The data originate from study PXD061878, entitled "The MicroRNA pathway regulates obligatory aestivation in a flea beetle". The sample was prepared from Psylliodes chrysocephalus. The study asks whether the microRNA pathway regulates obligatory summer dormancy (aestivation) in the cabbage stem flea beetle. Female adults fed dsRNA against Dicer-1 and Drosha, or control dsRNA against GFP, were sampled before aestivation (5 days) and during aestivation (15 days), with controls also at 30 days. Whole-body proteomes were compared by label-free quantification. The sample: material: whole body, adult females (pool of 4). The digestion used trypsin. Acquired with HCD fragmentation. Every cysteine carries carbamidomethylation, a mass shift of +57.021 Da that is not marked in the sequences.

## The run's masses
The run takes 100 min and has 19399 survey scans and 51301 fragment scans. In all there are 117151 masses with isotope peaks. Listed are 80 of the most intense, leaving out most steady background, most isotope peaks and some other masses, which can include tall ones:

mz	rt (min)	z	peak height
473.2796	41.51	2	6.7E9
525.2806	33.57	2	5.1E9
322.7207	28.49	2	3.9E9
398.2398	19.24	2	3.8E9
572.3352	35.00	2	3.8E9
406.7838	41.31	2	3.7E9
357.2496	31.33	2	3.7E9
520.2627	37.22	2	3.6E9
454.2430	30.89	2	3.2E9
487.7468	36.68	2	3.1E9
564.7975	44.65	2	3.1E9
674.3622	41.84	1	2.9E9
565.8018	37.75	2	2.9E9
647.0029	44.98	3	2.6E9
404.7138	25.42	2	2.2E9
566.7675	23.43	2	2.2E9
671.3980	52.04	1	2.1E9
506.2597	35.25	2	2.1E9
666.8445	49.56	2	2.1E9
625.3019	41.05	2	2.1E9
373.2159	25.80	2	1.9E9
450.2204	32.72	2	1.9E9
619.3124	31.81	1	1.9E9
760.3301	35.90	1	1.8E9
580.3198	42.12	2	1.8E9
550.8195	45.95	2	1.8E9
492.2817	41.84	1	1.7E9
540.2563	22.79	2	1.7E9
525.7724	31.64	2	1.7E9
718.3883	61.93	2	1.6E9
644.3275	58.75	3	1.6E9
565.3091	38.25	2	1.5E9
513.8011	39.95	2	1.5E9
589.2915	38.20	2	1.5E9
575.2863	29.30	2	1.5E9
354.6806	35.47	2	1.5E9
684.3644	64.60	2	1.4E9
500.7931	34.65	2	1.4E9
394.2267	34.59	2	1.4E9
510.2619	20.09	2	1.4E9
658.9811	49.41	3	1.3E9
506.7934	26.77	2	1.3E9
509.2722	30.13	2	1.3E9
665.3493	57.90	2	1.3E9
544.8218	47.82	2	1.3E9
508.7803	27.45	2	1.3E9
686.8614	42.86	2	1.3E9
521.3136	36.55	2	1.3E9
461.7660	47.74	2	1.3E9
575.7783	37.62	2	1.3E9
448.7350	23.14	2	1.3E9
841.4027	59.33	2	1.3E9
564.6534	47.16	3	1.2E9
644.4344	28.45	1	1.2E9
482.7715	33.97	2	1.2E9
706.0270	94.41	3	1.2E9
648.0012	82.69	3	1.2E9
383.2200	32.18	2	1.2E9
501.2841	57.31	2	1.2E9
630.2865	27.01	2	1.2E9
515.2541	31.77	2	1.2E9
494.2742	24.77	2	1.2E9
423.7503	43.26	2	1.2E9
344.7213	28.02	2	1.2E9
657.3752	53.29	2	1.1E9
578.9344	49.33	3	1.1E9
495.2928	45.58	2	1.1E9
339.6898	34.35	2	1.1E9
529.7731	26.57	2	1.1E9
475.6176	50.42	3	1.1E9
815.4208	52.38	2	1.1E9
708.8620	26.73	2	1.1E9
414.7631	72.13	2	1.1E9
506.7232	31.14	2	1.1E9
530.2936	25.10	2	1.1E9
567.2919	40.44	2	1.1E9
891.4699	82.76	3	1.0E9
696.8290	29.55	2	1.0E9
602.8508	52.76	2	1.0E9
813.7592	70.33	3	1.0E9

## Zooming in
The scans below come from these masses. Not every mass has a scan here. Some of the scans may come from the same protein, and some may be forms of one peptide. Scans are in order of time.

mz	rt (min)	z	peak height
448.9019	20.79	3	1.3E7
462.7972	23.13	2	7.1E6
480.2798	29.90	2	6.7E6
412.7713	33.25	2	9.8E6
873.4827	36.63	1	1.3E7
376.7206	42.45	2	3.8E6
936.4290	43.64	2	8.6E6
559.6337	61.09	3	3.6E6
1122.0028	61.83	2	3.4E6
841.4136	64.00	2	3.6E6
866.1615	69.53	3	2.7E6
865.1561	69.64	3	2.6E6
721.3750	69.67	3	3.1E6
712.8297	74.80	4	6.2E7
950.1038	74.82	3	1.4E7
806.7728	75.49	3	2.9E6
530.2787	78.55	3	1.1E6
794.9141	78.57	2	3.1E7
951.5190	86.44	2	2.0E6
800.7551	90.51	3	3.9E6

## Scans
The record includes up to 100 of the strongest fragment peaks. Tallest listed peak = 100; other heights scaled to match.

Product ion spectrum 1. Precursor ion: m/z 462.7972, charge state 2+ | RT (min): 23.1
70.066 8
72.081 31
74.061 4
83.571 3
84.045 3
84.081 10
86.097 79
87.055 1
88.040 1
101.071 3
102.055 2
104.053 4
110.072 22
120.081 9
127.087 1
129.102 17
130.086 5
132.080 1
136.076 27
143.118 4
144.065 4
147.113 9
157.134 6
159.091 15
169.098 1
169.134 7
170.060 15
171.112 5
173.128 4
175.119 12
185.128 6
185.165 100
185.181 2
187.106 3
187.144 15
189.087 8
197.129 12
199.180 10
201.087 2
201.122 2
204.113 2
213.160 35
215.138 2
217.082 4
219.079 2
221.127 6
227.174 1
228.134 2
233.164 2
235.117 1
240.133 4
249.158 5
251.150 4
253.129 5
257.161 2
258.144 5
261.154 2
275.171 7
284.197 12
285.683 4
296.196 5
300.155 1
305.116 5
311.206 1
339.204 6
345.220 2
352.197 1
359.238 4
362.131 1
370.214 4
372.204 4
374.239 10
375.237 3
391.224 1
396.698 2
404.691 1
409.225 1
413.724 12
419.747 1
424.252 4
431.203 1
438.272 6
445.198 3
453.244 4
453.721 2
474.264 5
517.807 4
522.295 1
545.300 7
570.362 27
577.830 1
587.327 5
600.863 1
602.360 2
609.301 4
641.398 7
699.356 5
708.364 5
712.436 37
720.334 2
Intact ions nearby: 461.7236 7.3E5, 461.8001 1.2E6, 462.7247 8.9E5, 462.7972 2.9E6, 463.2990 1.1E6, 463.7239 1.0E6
Explained peaks: y1 +K = 147.11; y2 +Q = 275.17; y3 +V = 374.24; y5 +PV = 570.36; y5 2+ = 285.68; y6 +A = 641.40; y7 +A = 712.44; b2 +VI = 213.16; b3 +A = 284.20; y1-H2O = 129.10; y1-NH3 = 130.09; y2-H2O = 257.16; y2-NH3 = 258.14; a2 = 185.17; internal IA-CO = 157.13; internal AP = 169.10; internal PV-CO = 169.13; internal IA = 185.13; internal PV = 197.13; internal VQ = 228.13; internal AAP = 240.13; internal PVV = 296.20; internal AAPV = 339.20; internal PVVQ = 424.25; imm P = 70.07; imm V = 72.08; imm Q-NH3 = 84.05; imm K-NH3 = 84.08; imm L/I = 86.10; imm Q = 101.07
Peptide: VIAAPVVQK [very strong]

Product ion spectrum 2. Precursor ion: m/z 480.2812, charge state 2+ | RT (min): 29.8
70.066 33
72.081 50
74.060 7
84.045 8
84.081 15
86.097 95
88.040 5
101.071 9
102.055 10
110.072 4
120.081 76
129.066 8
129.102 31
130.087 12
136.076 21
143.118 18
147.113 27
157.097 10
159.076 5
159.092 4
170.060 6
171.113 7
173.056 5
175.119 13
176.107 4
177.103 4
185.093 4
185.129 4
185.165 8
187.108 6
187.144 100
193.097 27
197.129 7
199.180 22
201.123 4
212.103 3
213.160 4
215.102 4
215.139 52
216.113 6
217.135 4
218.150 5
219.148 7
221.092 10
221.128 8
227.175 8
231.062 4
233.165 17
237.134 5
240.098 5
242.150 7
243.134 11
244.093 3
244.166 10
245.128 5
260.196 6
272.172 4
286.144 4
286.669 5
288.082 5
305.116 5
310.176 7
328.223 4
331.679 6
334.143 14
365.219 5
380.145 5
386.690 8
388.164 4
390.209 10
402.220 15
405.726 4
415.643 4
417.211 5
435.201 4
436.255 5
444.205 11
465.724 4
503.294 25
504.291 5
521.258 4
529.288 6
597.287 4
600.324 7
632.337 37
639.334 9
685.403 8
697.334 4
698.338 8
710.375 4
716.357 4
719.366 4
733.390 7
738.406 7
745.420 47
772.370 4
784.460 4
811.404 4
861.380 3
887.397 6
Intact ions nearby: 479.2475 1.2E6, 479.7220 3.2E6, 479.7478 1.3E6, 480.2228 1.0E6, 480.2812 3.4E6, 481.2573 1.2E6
Explained peaks: y1 +R = 175.12; y3 +SQ = 390.21; y4 +L = 503.29; y5 +E = 632.34; y6 +I = 745.42; b2 +TL = 215.14; b3 +I = 328.22; b2-H2O = 197.13; a1 = 74.06; a2 = 187.14; imm E-H2O = 84.05; imm L/I = 86.10; imm Q = 101.07; imm E = 102.06
Peptide: TLIELSQR [strong]

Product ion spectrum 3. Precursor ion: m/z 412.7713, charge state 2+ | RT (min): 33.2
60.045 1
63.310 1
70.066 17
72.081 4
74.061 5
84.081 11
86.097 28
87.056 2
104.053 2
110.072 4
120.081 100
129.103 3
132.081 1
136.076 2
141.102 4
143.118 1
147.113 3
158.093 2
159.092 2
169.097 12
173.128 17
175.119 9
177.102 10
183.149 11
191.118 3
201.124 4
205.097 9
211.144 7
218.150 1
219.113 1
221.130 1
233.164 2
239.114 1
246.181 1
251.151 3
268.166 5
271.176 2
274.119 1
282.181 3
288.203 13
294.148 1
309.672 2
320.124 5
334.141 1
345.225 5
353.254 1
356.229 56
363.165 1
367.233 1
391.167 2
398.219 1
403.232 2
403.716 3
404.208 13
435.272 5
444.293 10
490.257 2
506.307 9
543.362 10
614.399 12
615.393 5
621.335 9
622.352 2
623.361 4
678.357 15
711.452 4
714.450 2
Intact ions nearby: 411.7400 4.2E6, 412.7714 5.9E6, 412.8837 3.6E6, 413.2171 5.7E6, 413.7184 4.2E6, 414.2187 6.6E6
Explained peaks: y1 +R = 175.12; y2 +I = 288.20; y3 +G = 345.23; y4 +V = 444.29; y5 +V = 543.36; y6 +A = 614.40; y7 +P = 711.45; y7 2+ = 356.23; b2 +LP = 211.14; b3 +A = 282.18; y1-NH3 = 158.09; y2-NH3 = 271.18; a2 = 183.15; internal PAV = 268.17; internal PAVV = 367.23; imm P = 70.07; imm V = 72.08; imm L/I = 86.10
Peptide: LPAVVGIR [very strong]

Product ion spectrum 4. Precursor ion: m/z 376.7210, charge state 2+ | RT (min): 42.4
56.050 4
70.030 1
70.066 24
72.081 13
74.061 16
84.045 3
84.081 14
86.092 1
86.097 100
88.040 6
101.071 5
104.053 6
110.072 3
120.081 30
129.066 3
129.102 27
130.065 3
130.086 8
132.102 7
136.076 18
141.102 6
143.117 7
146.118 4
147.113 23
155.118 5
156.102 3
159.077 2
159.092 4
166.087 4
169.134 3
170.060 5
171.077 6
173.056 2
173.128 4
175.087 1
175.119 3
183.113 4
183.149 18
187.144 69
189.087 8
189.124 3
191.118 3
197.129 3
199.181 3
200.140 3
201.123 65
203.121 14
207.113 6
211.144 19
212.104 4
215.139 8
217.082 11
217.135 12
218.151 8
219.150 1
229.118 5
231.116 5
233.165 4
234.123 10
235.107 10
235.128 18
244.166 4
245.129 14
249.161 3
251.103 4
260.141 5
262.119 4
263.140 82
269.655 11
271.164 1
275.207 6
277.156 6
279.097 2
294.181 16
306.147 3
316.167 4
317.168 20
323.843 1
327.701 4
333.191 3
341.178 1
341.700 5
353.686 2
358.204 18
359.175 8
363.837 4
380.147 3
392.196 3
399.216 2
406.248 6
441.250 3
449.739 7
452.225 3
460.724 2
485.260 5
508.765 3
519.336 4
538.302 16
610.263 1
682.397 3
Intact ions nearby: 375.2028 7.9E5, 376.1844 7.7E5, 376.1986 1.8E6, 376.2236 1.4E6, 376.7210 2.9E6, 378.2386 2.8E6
Explained peaks: none
Peptide: no reliable match

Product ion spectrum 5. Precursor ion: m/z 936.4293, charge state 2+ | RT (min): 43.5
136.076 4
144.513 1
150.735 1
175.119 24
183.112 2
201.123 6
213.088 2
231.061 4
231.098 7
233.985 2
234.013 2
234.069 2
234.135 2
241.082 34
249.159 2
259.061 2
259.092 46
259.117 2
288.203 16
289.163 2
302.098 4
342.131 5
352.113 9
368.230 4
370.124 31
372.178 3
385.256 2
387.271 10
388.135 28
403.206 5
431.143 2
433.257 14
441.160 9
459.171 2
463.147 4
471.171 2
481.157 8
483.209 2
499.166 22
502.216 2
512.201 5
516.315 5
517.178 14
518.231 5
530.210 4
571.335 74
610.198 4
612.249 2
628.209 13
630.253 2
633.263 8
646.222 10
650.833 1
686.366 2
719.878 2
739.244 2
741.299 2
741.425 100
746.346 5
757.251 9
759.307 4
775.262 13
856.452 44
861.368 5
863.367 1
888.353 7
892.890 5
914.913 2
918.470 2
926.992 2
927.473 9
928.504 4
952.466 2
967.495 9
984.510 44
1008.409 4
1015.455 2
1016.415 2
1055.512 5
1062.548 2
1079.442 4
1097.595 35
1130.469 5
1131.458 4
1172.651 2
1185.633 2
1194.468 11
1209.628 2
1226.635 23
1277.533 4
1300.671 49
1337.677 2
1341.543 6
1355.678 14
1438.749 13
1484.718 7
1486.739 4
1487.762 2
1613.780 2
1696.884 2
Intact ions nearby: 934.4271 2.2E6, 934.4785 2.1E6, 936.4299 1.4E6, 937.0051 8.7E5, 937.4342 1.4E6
Explained peaks: y1 +R = 175.12; y2 +L = 288.20; y3 +V = 387.27; y4 +E = 516.32; y6 +PQ = 741.43; y7 +D = 856.45; y8 +Q = 984.51; y9 +L = 1097.60; y10 +E = 1226.64; y11 +E = 1355.68; y12 +E = 1484.72; b2 +EE = 259.09; b3 +E = 388.14; b4 +E = 517.18; b5 +E = 646.22; b6 +E = 775.26; b7 +L = 888.35; y11-H2O = 1337.68; b2-H2O = 241.08; b3-H2O = 370.12; b4-H2O = 499.17; b5-H2O = 628.21; b6-H2O = 757.25; a2 = 231.10; internal DP = 213.09; internal EEL = 372.18
Peptide: EEEEEELQDPQEVLR [very strong]

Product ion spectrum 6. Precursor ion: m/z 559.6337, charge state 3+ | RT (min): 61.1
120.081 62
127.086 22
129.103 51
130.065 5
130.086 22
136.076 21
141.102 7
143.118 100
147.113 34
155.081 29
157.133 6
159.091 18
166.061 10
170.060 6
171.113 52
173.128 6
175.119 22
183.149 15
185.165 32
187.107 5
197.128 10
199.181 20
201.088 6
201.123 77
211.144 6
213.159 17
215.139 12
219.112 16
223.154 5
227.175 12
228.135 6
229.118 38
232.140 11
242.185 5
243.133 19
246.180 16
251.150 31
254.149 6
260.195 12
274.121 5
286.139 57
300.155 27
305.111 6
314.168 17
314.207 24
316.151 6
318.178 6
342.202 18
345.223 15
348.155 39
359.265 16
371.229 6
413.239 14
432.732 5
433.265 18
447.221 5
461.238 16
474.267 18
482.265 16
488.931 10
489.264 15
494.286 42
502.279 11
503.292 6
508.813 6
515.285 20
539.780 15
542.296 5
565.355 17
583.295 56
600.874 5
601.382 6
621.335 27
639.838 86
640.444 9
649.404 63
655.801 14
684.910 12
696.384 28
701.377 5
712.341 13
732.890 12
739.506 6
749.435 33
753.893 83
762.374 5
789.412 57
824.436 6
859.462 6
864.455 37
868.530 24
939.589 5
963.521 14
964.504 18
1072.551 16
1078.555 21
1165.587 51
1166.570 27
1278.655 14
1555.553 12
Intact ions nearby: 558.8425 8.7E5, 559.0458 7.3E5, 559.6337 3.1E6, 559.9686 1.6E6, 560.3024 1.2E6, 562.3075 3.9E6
Explained peaks: y1 +R = 175.12; y2 +G = 232.14; y3 +L = 345.22; y4 +E = 474.27; y5 +F = 621.34; y6 +K = 749.44; y7 +D = 864.46; y7 2+ = 432.73; y8 +V = 963.52; y8 2+ = 482.27; y9 +D = 1078.56; y9 2+ = 539.78; y10 +S = 1165.59; y10 2+ = 583.30; y11 2+ +L = 639.84; y12 2+ +I = 696.38; y13 2+ +D = 753.89; y14 2+ +A = 789.41; b2 +VA = 171.11; b3 +D = 286.14; a2 = 143.12; internal LS-CO = 173.13; internal IL-CO = 199.18; internal LS = 201.12; internal EL-CO = 215.14; internal IL = 227.18; internal DI = 229.12; internal EL = 243.13; internal ADI = 300.16; internal ILS = 314.21; internal LSD = 316.15; internal DIL = 342.20; internal ADIL = 413.24; internal FELG = 447.22; imm F = 120.08
Peptide: VADILSDVDKFELGR [very strong]

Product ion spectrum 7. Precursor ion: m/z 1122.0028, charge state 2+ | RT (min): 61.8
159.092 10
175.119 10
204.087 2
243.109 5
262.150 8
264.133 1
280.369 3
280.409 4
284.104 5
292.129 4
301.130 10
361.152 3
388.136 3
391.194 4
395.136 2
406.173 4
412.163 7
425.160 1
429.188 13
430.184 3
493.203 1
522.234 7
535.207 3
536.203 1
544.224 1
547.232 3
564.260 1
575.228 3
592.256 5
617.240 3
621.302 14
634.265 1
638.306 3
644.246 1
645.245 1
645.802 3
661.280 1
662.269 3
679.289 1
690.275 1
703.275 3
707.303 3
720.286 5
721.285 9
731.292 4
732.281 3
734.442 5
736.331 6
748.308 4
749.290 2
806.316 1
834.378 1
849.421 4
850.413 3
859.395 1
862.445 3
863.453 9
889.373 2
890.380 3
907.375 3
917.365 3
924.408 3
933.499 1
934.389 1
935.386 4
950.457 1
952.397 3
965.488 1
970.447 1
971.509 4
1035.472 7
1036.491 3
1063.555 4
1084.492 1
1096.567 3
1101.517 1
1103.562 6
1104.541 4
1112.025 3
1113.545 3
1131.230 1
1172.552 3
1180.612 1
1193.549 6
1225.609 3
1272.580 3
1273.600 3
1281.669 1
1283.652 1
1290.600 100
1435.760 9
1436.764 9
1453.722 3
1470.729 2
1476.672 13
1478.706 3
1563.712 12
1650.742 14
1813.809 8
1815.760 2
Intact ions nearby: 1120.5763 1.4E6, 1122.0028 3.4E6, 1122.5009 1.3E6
Explained peaks: y1 +R = 175.12; y2 +S = 262.15; y3 +E = 391.19; y4 +M = 522.23; y5 +V = 621.30; y6 +D = 736.33; y7 +I = 849.42; y9 +GE = 1035.47; y11 +AS = 1193.55; y12 +P = 1290.60; y12 2+ = 645.80; y13 +W = 1476.67; y14 +S = 1563.71; y15 +S = 1650.74; y16 +Y = 1813.81; b2 +WN = 301.13; b3 +Q = 429.19; b4 +Y = 592.26; b5 +S = 679.29; b7 +SW = 952.40; y12-H2O = 1272.58; b2-NH3 = 284.10; b3-NH3 = 412.16; b4-NH3 = 575.23; b5-H2O = 661.28; b6-H2O = 748.31; b6-NH3 = 749.29; b7-H2O = 934.39; a4 = 564.26; internal NQ = 243.11; internal QY-CO = 264.13; internal QY = 292.13; internal SSW = 361.15; internal NQY = 406.17; internal NQYS = 493.20; imm W = 159.09; b7-H2O isotope = 935.39
Peptide: WNQYSSWPASGEIDVMESR as its M+1 isotope [very strong]

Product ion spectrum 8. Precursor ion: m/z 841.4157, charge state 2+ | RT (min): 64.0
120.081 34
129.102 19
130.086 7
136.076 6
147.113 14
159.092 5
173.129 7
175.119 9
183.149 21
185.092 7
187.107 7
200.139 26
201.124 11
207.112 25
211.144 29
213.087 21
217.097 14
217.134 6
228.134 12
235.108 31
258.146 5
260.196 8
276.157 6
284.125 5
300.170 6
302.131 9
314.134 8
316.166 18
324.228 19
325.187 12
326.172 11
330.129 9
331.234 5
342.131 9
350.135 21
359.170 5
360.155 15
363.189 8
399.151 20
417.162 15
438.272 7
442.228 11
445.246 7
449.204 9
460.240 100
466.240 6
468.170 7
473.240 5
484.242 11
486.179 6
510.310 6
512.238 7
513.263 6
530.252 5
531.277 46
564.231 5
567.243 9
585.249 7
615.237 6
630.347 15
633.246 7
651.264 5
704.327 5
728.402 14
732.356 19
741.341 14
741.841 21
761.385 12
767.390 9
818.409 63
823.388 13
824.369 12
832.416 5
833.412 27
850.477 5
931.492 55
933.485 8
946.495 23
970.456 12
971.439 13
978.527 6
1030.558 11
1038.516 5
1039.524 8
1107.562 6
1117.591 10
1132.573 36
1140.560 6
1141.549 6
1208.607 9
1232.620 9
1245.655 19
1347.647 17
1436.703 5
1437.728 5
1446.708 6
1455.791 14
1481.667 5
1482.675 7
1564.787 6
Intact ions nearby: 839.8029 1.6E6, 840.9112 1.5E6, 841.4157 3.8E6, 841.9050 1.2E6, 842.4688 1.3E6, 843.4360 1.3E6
Explained peaks: y1 +K = 147.11; y2 +E = 276.16; y3 +S = 363.19; y4 +P = 460.24; y5 +A = 531.28; y6 +V = 630.35; y7 +M = 761.39; y8 +G = 818.41; y9 +I = 931.49; y10 +V = 1030.56; y11 +S = 1117.59; y12 +D = 1232.62; y13 +D = 1347.65; y14 +V = 1446.71; b2 +FS = 235.11; b4 +VD = 449.20; b5 +D = 564.23; b6 +S = 651.26; y1-H2O = 129.10; y1-NH3 = 130.09; y2-H2O = 258.15; y4-H2O = 442.23; y5-H2O = 513.26; b2-H2O = 217.10; b3-H2O = 316.17; b6-H2O = 633.25; a2 = 207.11; internal PS = 185.09; internal SV = 187.11; internal PSE = 314.13; internal VDD = 330.13; internal SVDD = 417.16; imm F = 120.08
Peptide: FSVDDSVIGMVAPSEK as its M+1 isotope [very strong]

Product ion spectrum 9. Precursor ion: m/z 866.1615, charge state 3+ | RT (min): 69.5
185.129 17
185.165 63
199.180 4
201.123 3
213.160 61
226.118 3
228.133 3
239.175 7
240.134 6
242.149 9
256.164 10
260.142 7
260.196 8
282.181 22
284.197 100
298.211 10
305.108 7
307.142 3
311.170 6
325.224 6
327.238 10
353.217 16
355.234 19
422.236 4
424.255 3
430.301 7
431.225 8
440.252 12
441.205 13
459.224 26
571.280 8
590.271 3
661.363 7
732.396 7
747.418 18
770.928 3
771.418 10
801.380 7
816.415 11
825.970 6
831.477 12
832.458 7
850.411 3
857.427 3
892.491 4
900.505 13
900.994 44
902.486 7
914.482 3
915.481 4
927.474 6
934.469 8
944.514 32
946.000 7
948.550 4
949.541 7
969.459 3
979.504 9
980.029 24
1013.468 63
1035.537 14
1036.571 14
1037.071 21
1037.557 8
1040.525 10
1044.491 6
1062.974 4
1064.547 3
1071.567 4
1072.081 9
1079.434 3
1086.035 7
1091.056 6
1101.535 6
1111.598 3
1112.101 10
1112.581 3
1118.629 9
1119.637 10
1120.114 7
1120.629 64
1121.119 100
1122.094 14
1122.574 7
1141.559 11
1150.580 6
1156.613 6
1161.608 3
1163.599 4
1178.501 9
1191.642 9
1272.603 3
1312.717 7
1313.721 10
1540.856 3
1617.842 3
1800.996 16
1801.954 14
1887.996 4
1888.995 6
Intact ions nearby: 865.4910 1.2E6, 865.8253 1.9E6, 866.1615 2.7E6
Explained peaks: y2 +IK = 260.20; y4 +GL = 430.30; y10 = 948.55; y24 2+ = 1120.11; b2 +VI = 213.16; b3 +A = 284.20; b4 +A = 355.23; b11-H2O = 1036.57; a2 = 185.17; a4 = 327.24; internal GGI = 228.13; internal AAP = 240.13; internal LGA = 242.15; internal IAA = 256.16; internal PAL = 282.18; internal AAPA = 311.17; internal IAAP = 353.22; internal PALAS = 440.25
Peptide: VIAAPALASPYGGIGHGLGAYGGLGLIK as its M+3 isotope [weak]

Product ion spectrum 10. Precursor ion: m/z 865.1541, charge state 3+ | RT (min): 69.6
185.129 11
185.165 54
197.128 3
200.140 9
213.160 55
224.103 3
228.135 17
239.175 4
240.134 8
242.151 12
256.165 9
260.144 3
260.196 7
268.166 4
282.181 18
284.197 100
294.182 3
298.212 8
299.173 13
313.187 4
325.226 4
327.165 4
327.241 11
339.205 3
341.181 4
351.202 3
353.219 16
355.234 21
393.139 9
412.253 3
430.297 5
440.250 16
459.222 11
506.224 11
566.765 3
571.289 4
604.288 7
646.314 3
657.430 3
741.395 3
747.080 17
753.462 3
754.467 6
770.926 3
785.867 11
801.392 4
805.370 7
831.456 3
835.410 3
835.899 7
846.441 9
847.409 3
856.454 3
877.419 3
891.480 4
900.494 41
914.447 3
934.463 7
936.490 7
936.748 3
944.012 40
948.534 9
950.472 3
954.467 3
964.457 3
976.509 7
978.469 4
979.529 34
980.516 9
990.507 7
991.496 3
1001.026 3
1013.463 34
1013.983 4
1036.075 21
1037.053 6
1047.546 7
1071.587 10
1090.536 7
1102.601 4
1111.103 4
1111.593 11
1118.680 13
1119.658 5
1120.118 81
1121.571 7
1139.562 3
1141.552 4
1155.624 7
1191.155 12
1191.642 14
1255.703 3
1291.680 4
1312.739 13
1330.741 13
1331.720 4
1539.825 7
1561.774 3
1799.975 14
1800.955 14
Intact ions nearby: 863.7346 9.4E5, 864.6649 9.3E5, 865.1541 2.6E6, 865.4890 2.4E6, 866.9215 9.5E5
Explained peaks: y2 +IK = 260.20; y4 +GL = 430.30; y7 +GGL = 657.43; y13 = 1255.70; y14 +G = 1312.74; y19 = 1799.98; y19 2+ = 900.49; y20 2+ +S = 944.01; y21 2+ +A = 979.53; y22 2+ +L = 1036.08; y23 2+ +A = 1071.59; y24 2+ +P = 1120.12; y25 2+ +A = 1155.62; y26 2+ +A = 1191.16; b2 +VI = 213.16; b3 +A = 284.20; b4 +A = 355.23; b25 2+ = 1111.10; a2 = 185.17; a4 = 327.24; internal IA = 185.13; internal GGI = 228.14; internal AAP = 240.13; internal LGA = 242.15; internal IAA = 256.17; internal PAL = 282.18; internal GLGA = 299.17; internal IAAP = 353.22; internal PALAS = 440.25
Peptide: VIAAPALASPYGGIGHGLGAYGGLGLIK [very strong]

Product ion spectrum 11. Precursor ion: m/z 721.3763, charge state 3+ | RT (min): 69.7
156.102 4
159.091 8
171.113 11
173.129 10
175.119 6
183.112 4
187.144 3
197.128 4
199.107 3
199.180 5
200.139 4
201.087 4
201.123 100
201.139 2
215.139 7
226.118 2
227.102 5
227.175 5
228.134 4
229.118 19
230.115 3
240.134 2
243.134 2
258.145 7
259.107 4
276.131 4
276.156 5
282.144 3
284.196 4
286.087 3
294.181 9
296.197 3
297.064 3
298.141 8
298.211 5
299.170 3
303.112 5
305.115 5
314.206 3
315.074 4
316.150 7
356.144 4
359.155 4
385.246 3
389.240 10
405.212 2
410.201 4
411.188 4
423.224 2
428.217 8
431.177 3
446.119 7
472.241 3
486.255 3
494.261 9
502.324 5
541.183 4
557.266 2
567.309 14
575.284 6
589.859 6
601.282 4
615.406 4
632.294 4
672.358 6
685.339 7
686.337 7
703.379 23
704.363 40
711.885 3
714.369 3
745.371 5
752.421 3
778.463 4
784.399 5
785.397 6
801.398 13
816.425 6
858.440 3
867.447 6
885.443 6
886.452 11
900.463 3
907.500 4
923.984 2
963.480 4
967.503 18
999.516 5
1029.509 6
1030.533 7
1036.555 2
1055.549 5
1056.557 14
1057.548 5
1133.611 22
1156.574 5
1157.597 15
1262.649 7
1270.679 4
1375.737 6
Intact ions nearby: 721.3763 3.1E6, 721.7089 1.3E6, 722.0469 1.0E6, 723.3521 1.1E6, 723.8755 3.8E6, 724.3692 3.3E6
Explained peaks: y2 +EK = 276.16; y3 +I = 389.24; y4 +I = 502.32; y5 +L = 615.41; y6 +Y = 778.46; y7 +E = 907.50; y8 +E = 1036.56; y9 +P = 1133.61; y9 2+ = 567.31; y10 +E = 1262.65; y11 +L = 1375.74; y12 2+ +K = 752.42; y14 2+ +DD = 867.45; y15 2+ +I = 923.98; y16 2+ +S = 967.50; b2 +DI = 229.12; b3 +S = 316.15; b8 = 900.46; b9 +E = 1029.51; y2-H2O = 258.15; y14-H2O 2+ = 858.44; b3-H2O = 298.14; a2 = 201.12; internal ISI-H2O = 296.20; internal ISI = 314.21; internal EPE = 356.14; internal DDK = 359.16; internal SIDD = 431.18; internal IDDK = 472.24; internal DKLE = 486.26; internal PEEYL = 632.29; internal PEEYLI = 745.37
Peptide: DISIDDKLEPEEYLIIEK [very strong]

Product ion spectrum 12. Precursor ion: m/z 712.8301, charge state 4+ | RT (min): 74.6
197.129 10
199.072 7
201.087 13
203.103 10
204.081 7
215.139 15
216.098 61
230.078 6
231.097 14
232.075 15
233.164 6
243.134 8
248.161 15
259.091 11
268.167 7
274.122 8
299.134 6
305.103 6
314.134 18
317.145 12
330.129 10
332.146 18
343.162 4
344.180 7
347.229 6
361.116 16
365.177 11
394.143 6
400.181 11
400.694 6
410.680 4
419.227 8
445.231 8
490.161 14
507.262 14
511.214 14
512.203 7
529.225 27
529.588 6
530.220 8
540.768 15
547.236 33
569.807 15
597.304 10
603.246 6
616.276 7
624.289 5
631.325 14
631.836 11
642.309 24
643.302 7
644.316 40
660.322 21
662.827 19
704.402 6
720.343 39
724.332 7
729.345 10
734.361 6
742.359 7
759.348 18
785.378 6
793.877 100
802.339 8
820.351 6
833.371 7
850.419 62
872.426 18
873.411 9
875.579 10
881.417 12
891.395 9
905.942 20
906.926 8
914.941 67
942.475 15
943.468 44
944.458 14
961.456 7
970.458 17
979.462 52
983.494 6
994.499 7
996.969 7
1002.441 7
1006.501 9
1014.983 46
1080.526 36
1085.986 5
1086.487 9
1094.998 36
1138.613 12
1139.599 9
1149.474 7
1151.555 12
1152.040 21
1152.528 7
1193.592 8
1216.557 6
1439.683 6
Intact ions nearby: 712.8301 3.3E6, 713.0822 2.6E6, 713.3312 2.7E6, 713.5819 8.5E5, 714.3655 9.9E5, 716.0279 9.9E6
Explained peaks: y2 +TK = 248.16; y3 +V = 347.23; y4 +C = 507.26; y5 +H = 644.32; y6 +D = 759.35; y7 +I = 872.43; y8 +A = 943.47; y9 +H = 1080.53; y9 2+ = 540.77; y10 2+ +L = 597.30; y11 2+ +M = 662.83; y12 +D = 1439.68; y12 2+ = 720.34; y13 2+ +F = 793.88; y13 3+ = 529.59; y14 2+ +L = 850.42; y15 2+ +E = 914.94; y16 2+ +E = 979.46; y17 2+ +A = 1014.98; y18 2+ +C = 1095.00; b2 +SQ = 216.10; b3 +T = 317.15; b5 +TE = 547.24; b6 +I = 660.32; b7 +C = 820.35; b8 +A = 891.40; b10 +EE = 1149.47; y15-H2O 2+ = 905.94; y16-H2O 2+ = 970.46; y18-H2O 2+ = 1085.99; y18-NH3 2+ = 1086.49; b2-NH3 = 199.07; b3-H2O = 299.13; b4-H2O = 400.18; b5-H2O = 529.23; b6-H2O = 642.31; b6-NH3 = 643.30; b7-H2O = 802.34; internal AE = 201.09; internal TT = 203.10; internal CA-CO = 204.08; internal EI-CO = 215.14; internal TE = 231.10; internal CA = 232.08; internal EI = 243.13; internal EE = 259.09; internal IC = 274.12; internal TTE-H2O = 314.13; internal AEE = 330.13; internal TTE = 332.15; internal TEI = 344.18; internal CAE = 361.12; internal FDM = 394.14; internal TTEI = 445.23; internal CAEE = 490.16
Peptide: SQTTEICAEELFDMLHAIDHCVTK [very strong]

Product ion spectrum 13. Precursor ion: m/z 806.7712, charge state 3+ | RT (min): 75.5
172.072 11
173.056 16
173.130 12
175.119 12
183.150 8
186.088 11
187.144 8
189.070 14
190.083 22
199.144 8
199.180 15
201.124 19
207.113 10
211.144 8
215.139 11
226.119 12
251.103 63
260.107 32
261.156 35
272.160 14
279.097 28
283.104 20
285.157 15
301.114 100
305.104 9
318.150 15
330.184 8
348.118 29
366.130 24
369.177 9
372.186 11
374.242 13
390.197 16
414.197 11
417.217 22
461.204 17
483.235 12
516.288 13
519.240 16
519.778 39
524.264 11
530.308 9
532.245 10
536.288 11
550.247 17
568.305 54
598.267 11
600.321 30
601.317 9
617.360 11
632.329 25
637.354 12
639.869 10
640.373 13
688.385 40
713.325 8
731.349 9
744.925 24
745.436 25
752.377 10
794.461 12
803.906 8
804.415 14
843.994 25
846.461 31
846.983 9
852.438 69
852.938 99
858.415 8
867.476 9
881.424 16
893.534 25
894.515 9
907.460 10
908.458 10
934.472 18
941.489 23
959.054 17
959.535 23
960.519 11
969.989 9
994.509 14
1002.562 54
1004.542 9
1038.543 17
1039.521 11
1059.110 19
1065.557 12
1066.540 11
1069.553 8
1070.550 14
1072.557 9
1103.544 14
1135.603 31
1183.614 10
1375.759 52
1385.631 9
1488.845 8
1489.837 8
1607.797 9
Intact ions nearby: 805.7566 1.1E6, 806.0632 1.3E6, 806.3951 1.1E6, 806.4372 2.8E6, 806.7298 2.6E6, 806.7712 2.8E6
Explained peaks: none
Peptide: no confident match

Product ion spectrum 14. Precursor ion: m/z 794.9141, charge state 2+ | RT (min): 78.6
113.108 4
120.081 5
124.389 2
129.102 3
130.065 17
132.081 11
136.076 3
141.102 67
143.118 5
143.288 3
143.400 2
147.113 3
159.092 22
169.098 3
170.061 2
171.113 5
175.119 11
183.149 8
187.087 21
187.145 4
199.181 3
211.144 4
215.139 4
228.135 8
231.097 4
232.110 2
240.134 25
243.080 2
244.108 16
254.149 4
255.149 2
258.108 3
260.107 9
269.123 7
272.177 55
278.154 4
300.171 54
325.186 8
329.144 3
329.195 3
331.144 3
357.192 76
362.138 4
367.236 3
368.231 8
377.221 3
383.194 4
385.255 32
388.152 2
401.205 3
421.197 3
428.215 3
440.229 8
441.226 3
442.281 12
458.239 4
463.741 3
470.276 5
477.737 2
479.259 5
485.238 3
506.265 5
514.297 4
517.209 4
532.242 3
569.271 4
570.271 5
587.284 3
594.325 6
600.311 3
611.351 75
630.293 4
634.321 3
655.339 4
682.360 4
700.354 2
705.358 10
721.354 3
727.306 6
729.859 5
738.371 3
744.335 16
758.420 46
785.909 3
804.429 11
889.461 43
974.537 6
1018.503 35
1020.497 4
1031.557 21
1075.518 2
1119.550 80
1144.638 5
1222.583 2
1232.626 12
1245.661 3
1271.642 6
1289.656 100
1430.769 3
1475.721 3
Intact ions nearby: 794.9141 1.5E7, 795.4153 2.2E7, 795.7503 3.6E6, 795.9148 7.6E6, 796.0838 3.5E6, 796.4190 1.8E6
Explained peaks: y1 +R = 175.12; y3 +PI = 385.26; y4 +E = 514.30; y5 +P = 611.35; y6 +F = 758.42; y7 +M = 889.46; y8 +E = 1018.50; y9 +T = 1119.55; y10 +L = 1232.63; y11 +G = 1289.66; y12 2+ +W = 738.37; b2 +LW = 300.17; b3 +G = 357.19; b4 +L = 470.28; b9 = 1075.52; y3-NH3 = 368.23; y5-NH3 = 594.33; y11-H2O = 1271.64; y12-NH3 2+ = 729.86; b6-H2O = 682.36; a2 = 272.18; a3 = 329.20; a4 = 442.28; precursor-H2O 2+ = 785.91; internal GL-CO = 143.12; internal GL = 171.11; internal PI-CO = 183.15; internal LT-CO = 187.15; internal PI = 211.14; internal LT = 215.14; internal TE = 231.10; internal WG = 244.11; internal TEM = 362.14; internal GLTE = 401.21; internal WGLT = 458.24; imm F = 120.08; imm W = 159.09
Peptide: LWGLTEMFPEPIR [very strong]

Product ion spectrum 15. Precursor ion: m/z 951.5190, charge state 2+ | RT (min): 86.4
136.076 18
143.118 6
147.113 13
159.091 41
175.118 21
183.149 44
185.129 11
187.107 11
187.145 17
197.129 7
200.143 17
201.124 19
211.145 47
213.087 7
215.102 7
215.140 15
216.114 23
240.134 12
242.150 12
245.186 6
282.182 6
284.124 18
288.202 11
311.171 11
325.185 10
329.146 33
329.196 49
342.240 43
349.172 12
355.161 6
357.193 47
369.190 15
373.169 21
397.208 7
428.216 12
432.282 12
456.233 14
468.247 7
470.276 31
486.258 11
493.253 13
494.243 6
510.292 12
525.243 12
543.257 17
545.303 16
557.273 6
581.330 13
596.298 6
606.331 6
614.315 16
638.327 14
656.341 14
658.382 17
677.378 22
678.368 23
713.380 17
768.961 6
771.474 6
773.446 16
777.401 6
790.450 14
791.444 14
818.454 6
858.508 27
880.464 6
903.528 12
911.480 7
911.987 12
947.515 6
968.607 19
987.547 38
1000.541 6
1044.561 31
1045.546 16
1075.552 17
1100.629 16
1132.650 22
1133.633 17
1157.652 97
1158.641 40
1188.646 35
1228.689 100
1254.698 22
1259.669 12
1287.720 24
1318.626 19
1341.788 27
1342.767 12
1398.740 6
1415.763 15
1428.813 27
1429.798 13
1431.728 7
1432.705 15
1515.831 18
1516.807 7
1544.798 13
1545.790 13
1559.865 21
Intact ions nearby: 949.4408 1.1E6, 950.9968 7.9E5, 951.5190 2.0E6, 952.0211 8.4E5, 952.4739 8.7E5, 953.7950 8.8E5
Explained peaks: y1 +R = 175.12; y2 +L = 288.20; y4 +QE = 545.30; y5 +I = 658.38; y6 +L = 771.47; y7 +S = 858.51; y8 +E = 987.55; y9 +L = 1100.63; y10 +G = 1157.65; y11 +A = 1228.69; y12 +I = 1341.79; y13 +S = 1428.81; y14 +S = 1515.83; b2 +VT = 201.12; y11-NH3 2+ = 606.33; b3-H2O = 369.19; b5-H2O = 543.26; b6-H2O = 656.34; internal IAG = 242.15; imm W = 159.09
Peptide: VTWSSIAGLESLIQELR [very strong]

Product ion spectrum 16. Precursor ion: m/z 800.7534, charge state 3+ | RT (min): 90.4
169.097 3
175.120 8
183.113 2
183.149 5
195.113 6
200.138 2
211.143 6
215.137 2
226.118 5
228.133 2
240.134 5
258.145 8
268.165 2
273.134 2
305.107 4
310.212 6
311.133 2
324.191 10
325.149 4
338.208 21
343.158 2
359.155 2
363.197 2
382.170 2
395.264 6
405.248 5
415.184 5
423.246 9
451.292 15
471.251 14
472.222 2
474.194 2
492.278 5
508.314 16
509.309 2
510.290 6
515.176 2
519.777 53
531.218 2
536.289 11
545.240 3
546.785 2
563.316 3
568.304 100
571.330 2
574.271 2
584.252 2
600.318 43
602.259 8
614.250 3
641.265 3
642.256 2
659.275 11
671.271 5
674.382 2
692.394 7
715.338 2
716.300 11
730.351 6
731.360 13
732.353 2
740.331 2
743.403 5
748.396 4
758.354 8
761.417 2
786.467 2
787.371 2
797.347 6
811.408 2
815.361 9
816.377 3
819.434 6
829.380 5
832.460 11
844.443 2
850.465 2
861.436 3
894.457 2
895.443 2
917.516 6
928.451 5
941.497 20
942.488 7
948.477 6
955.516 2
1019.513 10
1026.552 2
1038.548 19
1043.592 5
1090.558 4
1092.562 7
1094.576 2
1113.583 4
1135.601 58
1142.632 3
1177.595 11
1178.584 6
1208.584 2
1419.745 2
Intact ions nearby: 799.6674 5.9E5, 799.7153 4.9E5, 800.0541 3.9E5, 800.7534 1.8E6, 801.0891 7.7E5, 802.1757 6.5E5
Explained peaks: y5 = 600.32; y6 +M = 731.36; y7 +I = 844.44; y8 +P = 941.50; y8 2+ = 471.25; y9 +P = 1038.55; y9 2+ = 519.78; y10 +P = 1135.60; y10 2+ = 568.30; y14 = 1419.75; b3 +[Gln->pyro-Glu]-QLL = 338.21; b4 +L = 451.29; b5 +G = 508.31; b7 +PS = 692.39; b9 +SA = 850.47; y2-NH3 = 258.15; b7-H2O = 674.38; b8-H2O = 761.42; b9-H2O = 832.46; a3 = 310.21; internal PI-CO = 183.15; internal PP = 195.11; internal PI = 211.14; internal LGP = 268.17; internal PPPI = 405.25; internal PPPIM = 536.29; internal PSSAMA = 545.24
Peptide: [Gln->pyro-Glu]-QLLLGPSSAMAGGVPPPIMPPMQK [very strong]

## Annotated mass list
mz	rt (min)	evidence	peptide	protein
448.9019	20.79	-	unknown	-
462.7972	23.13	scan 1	VIAAPVVQK	Uncharacterized protein (A0A9P0CVG5)
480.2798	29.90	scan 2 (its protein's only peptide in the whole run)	TLIELSQR	Protein lingerer (A0A9P0CK26) (rests on one peptide)
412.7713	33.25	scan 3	LPAVVGIR	CHK kinase-like domain-containing protein (A0A9P0CJB1)
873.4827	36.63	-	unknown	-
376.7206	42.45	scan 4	unknown	-
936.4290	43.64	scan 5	EEEEEELQDPQEVLR	Cytochrome b-c1 complex subunit 6 (A0A9P0D0S8)
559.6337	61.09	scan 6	VADILSDVDKFELGR	CHK kinase-like domain-containing protein (A0A9P0CJB1)
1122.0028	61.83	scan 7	WNQYSSWPASGEIDVMESR as its M+1 isotope	GH16 domain-containing protein (A0A9P0CW18)
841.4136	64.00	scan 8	FSVDDSVIGMVAPSEK as its M+1 isotope	GH16 domain-containing protein (A0A9P0CW18)
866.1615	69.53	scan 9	VIAAPALASPYGGIGHGLGAYGGLGLIK as its M+3 isotope (uncertain)	Uncharacterized protein (A0A9P0CVG5), if the peptide is right
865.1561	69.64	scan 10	VIAAPALASPYGGIGHGLGAYGGLGLIK	Uncharacterized protein (A0A9P0CVG5)
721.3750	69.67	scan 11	DISIDDKLEPEEYLIIEK	CHK kinase-like domain-containing protein (A0A9P0CJB1)
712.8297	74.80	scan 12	SQTTEICAEELFDMLHAIDHCVTK	Cytochrome b-c1 complex subunit 6 (A0A9P0D0S8)
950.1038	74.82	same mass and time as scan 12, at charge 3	SQTTEICAEELFDMLHAIDHCVTK	Cytochrome b-c1 complex subunit 6 (A0A9P0D0S8)
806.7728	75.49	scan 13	unknown	-
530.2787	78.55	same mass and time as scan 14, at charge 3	LWGLTEMFPEPIR	Mitochondrial import receptor subunit TOM22 homolog (A0A9P0CDS4)
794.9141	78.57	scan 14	LWGLTEMFPEPIR	Mitochondrial import receptor subunit TOM22 homolog (A0A9P0CDS4)
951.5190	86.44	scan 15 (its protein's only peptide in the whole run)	VTWSSIAGLESLIQELR	AAA+ ATPase domain-containing protein (A0A9P0G7K1) (rests on one peptide)
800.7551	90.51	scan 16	[Gln->pyro-Glu]-QLLLGPSSAMAGGVPPPIMPPMQK	Mitochondrial import receptor subunit TOM22 homolog (A0A9P0CDS4)

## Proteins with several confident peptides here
- Scans 1 and 10: 2 peptides of Uncharacterized protein (PSYICH_LOCUS5905, A0A9P0CVG5). These scans cover residues 201-237 of its 238 residues. Scan 9 may belong here too.
- Scans 3, 6 and 11: 3 peptides of CHK kinase-like domain-containing protein (PSYICH_LOCUS1217, A0A9P0CJB1). These scans cover residues 790-807, 978-985 and 1819-1833 of its 4074 residues.
- Scans 5 and 12: 2 peptides of Cytochrome b-c1 complex subunit 6 (PSYICH_LOCUS8453, A0A9P0D0S8). These scans cover residues 18-32 and 59-82 of its 89 residues.
- Scans 7 and 8: 2 peptides of GH16 domain-containing protein (PSYICH_LOCUS6315, A0A9P0CW18). These scans cover residues 181-199 and 263-278 of its 376 residues.
- Scans 14 and 16: 2 peptides of Mitochondrial import receptor subunit TOM22 homolog (PSYICH_LOCUS2719, A0A9P0CDS4). These scans cover residues 49-61 and 119-142 of its 143 residues.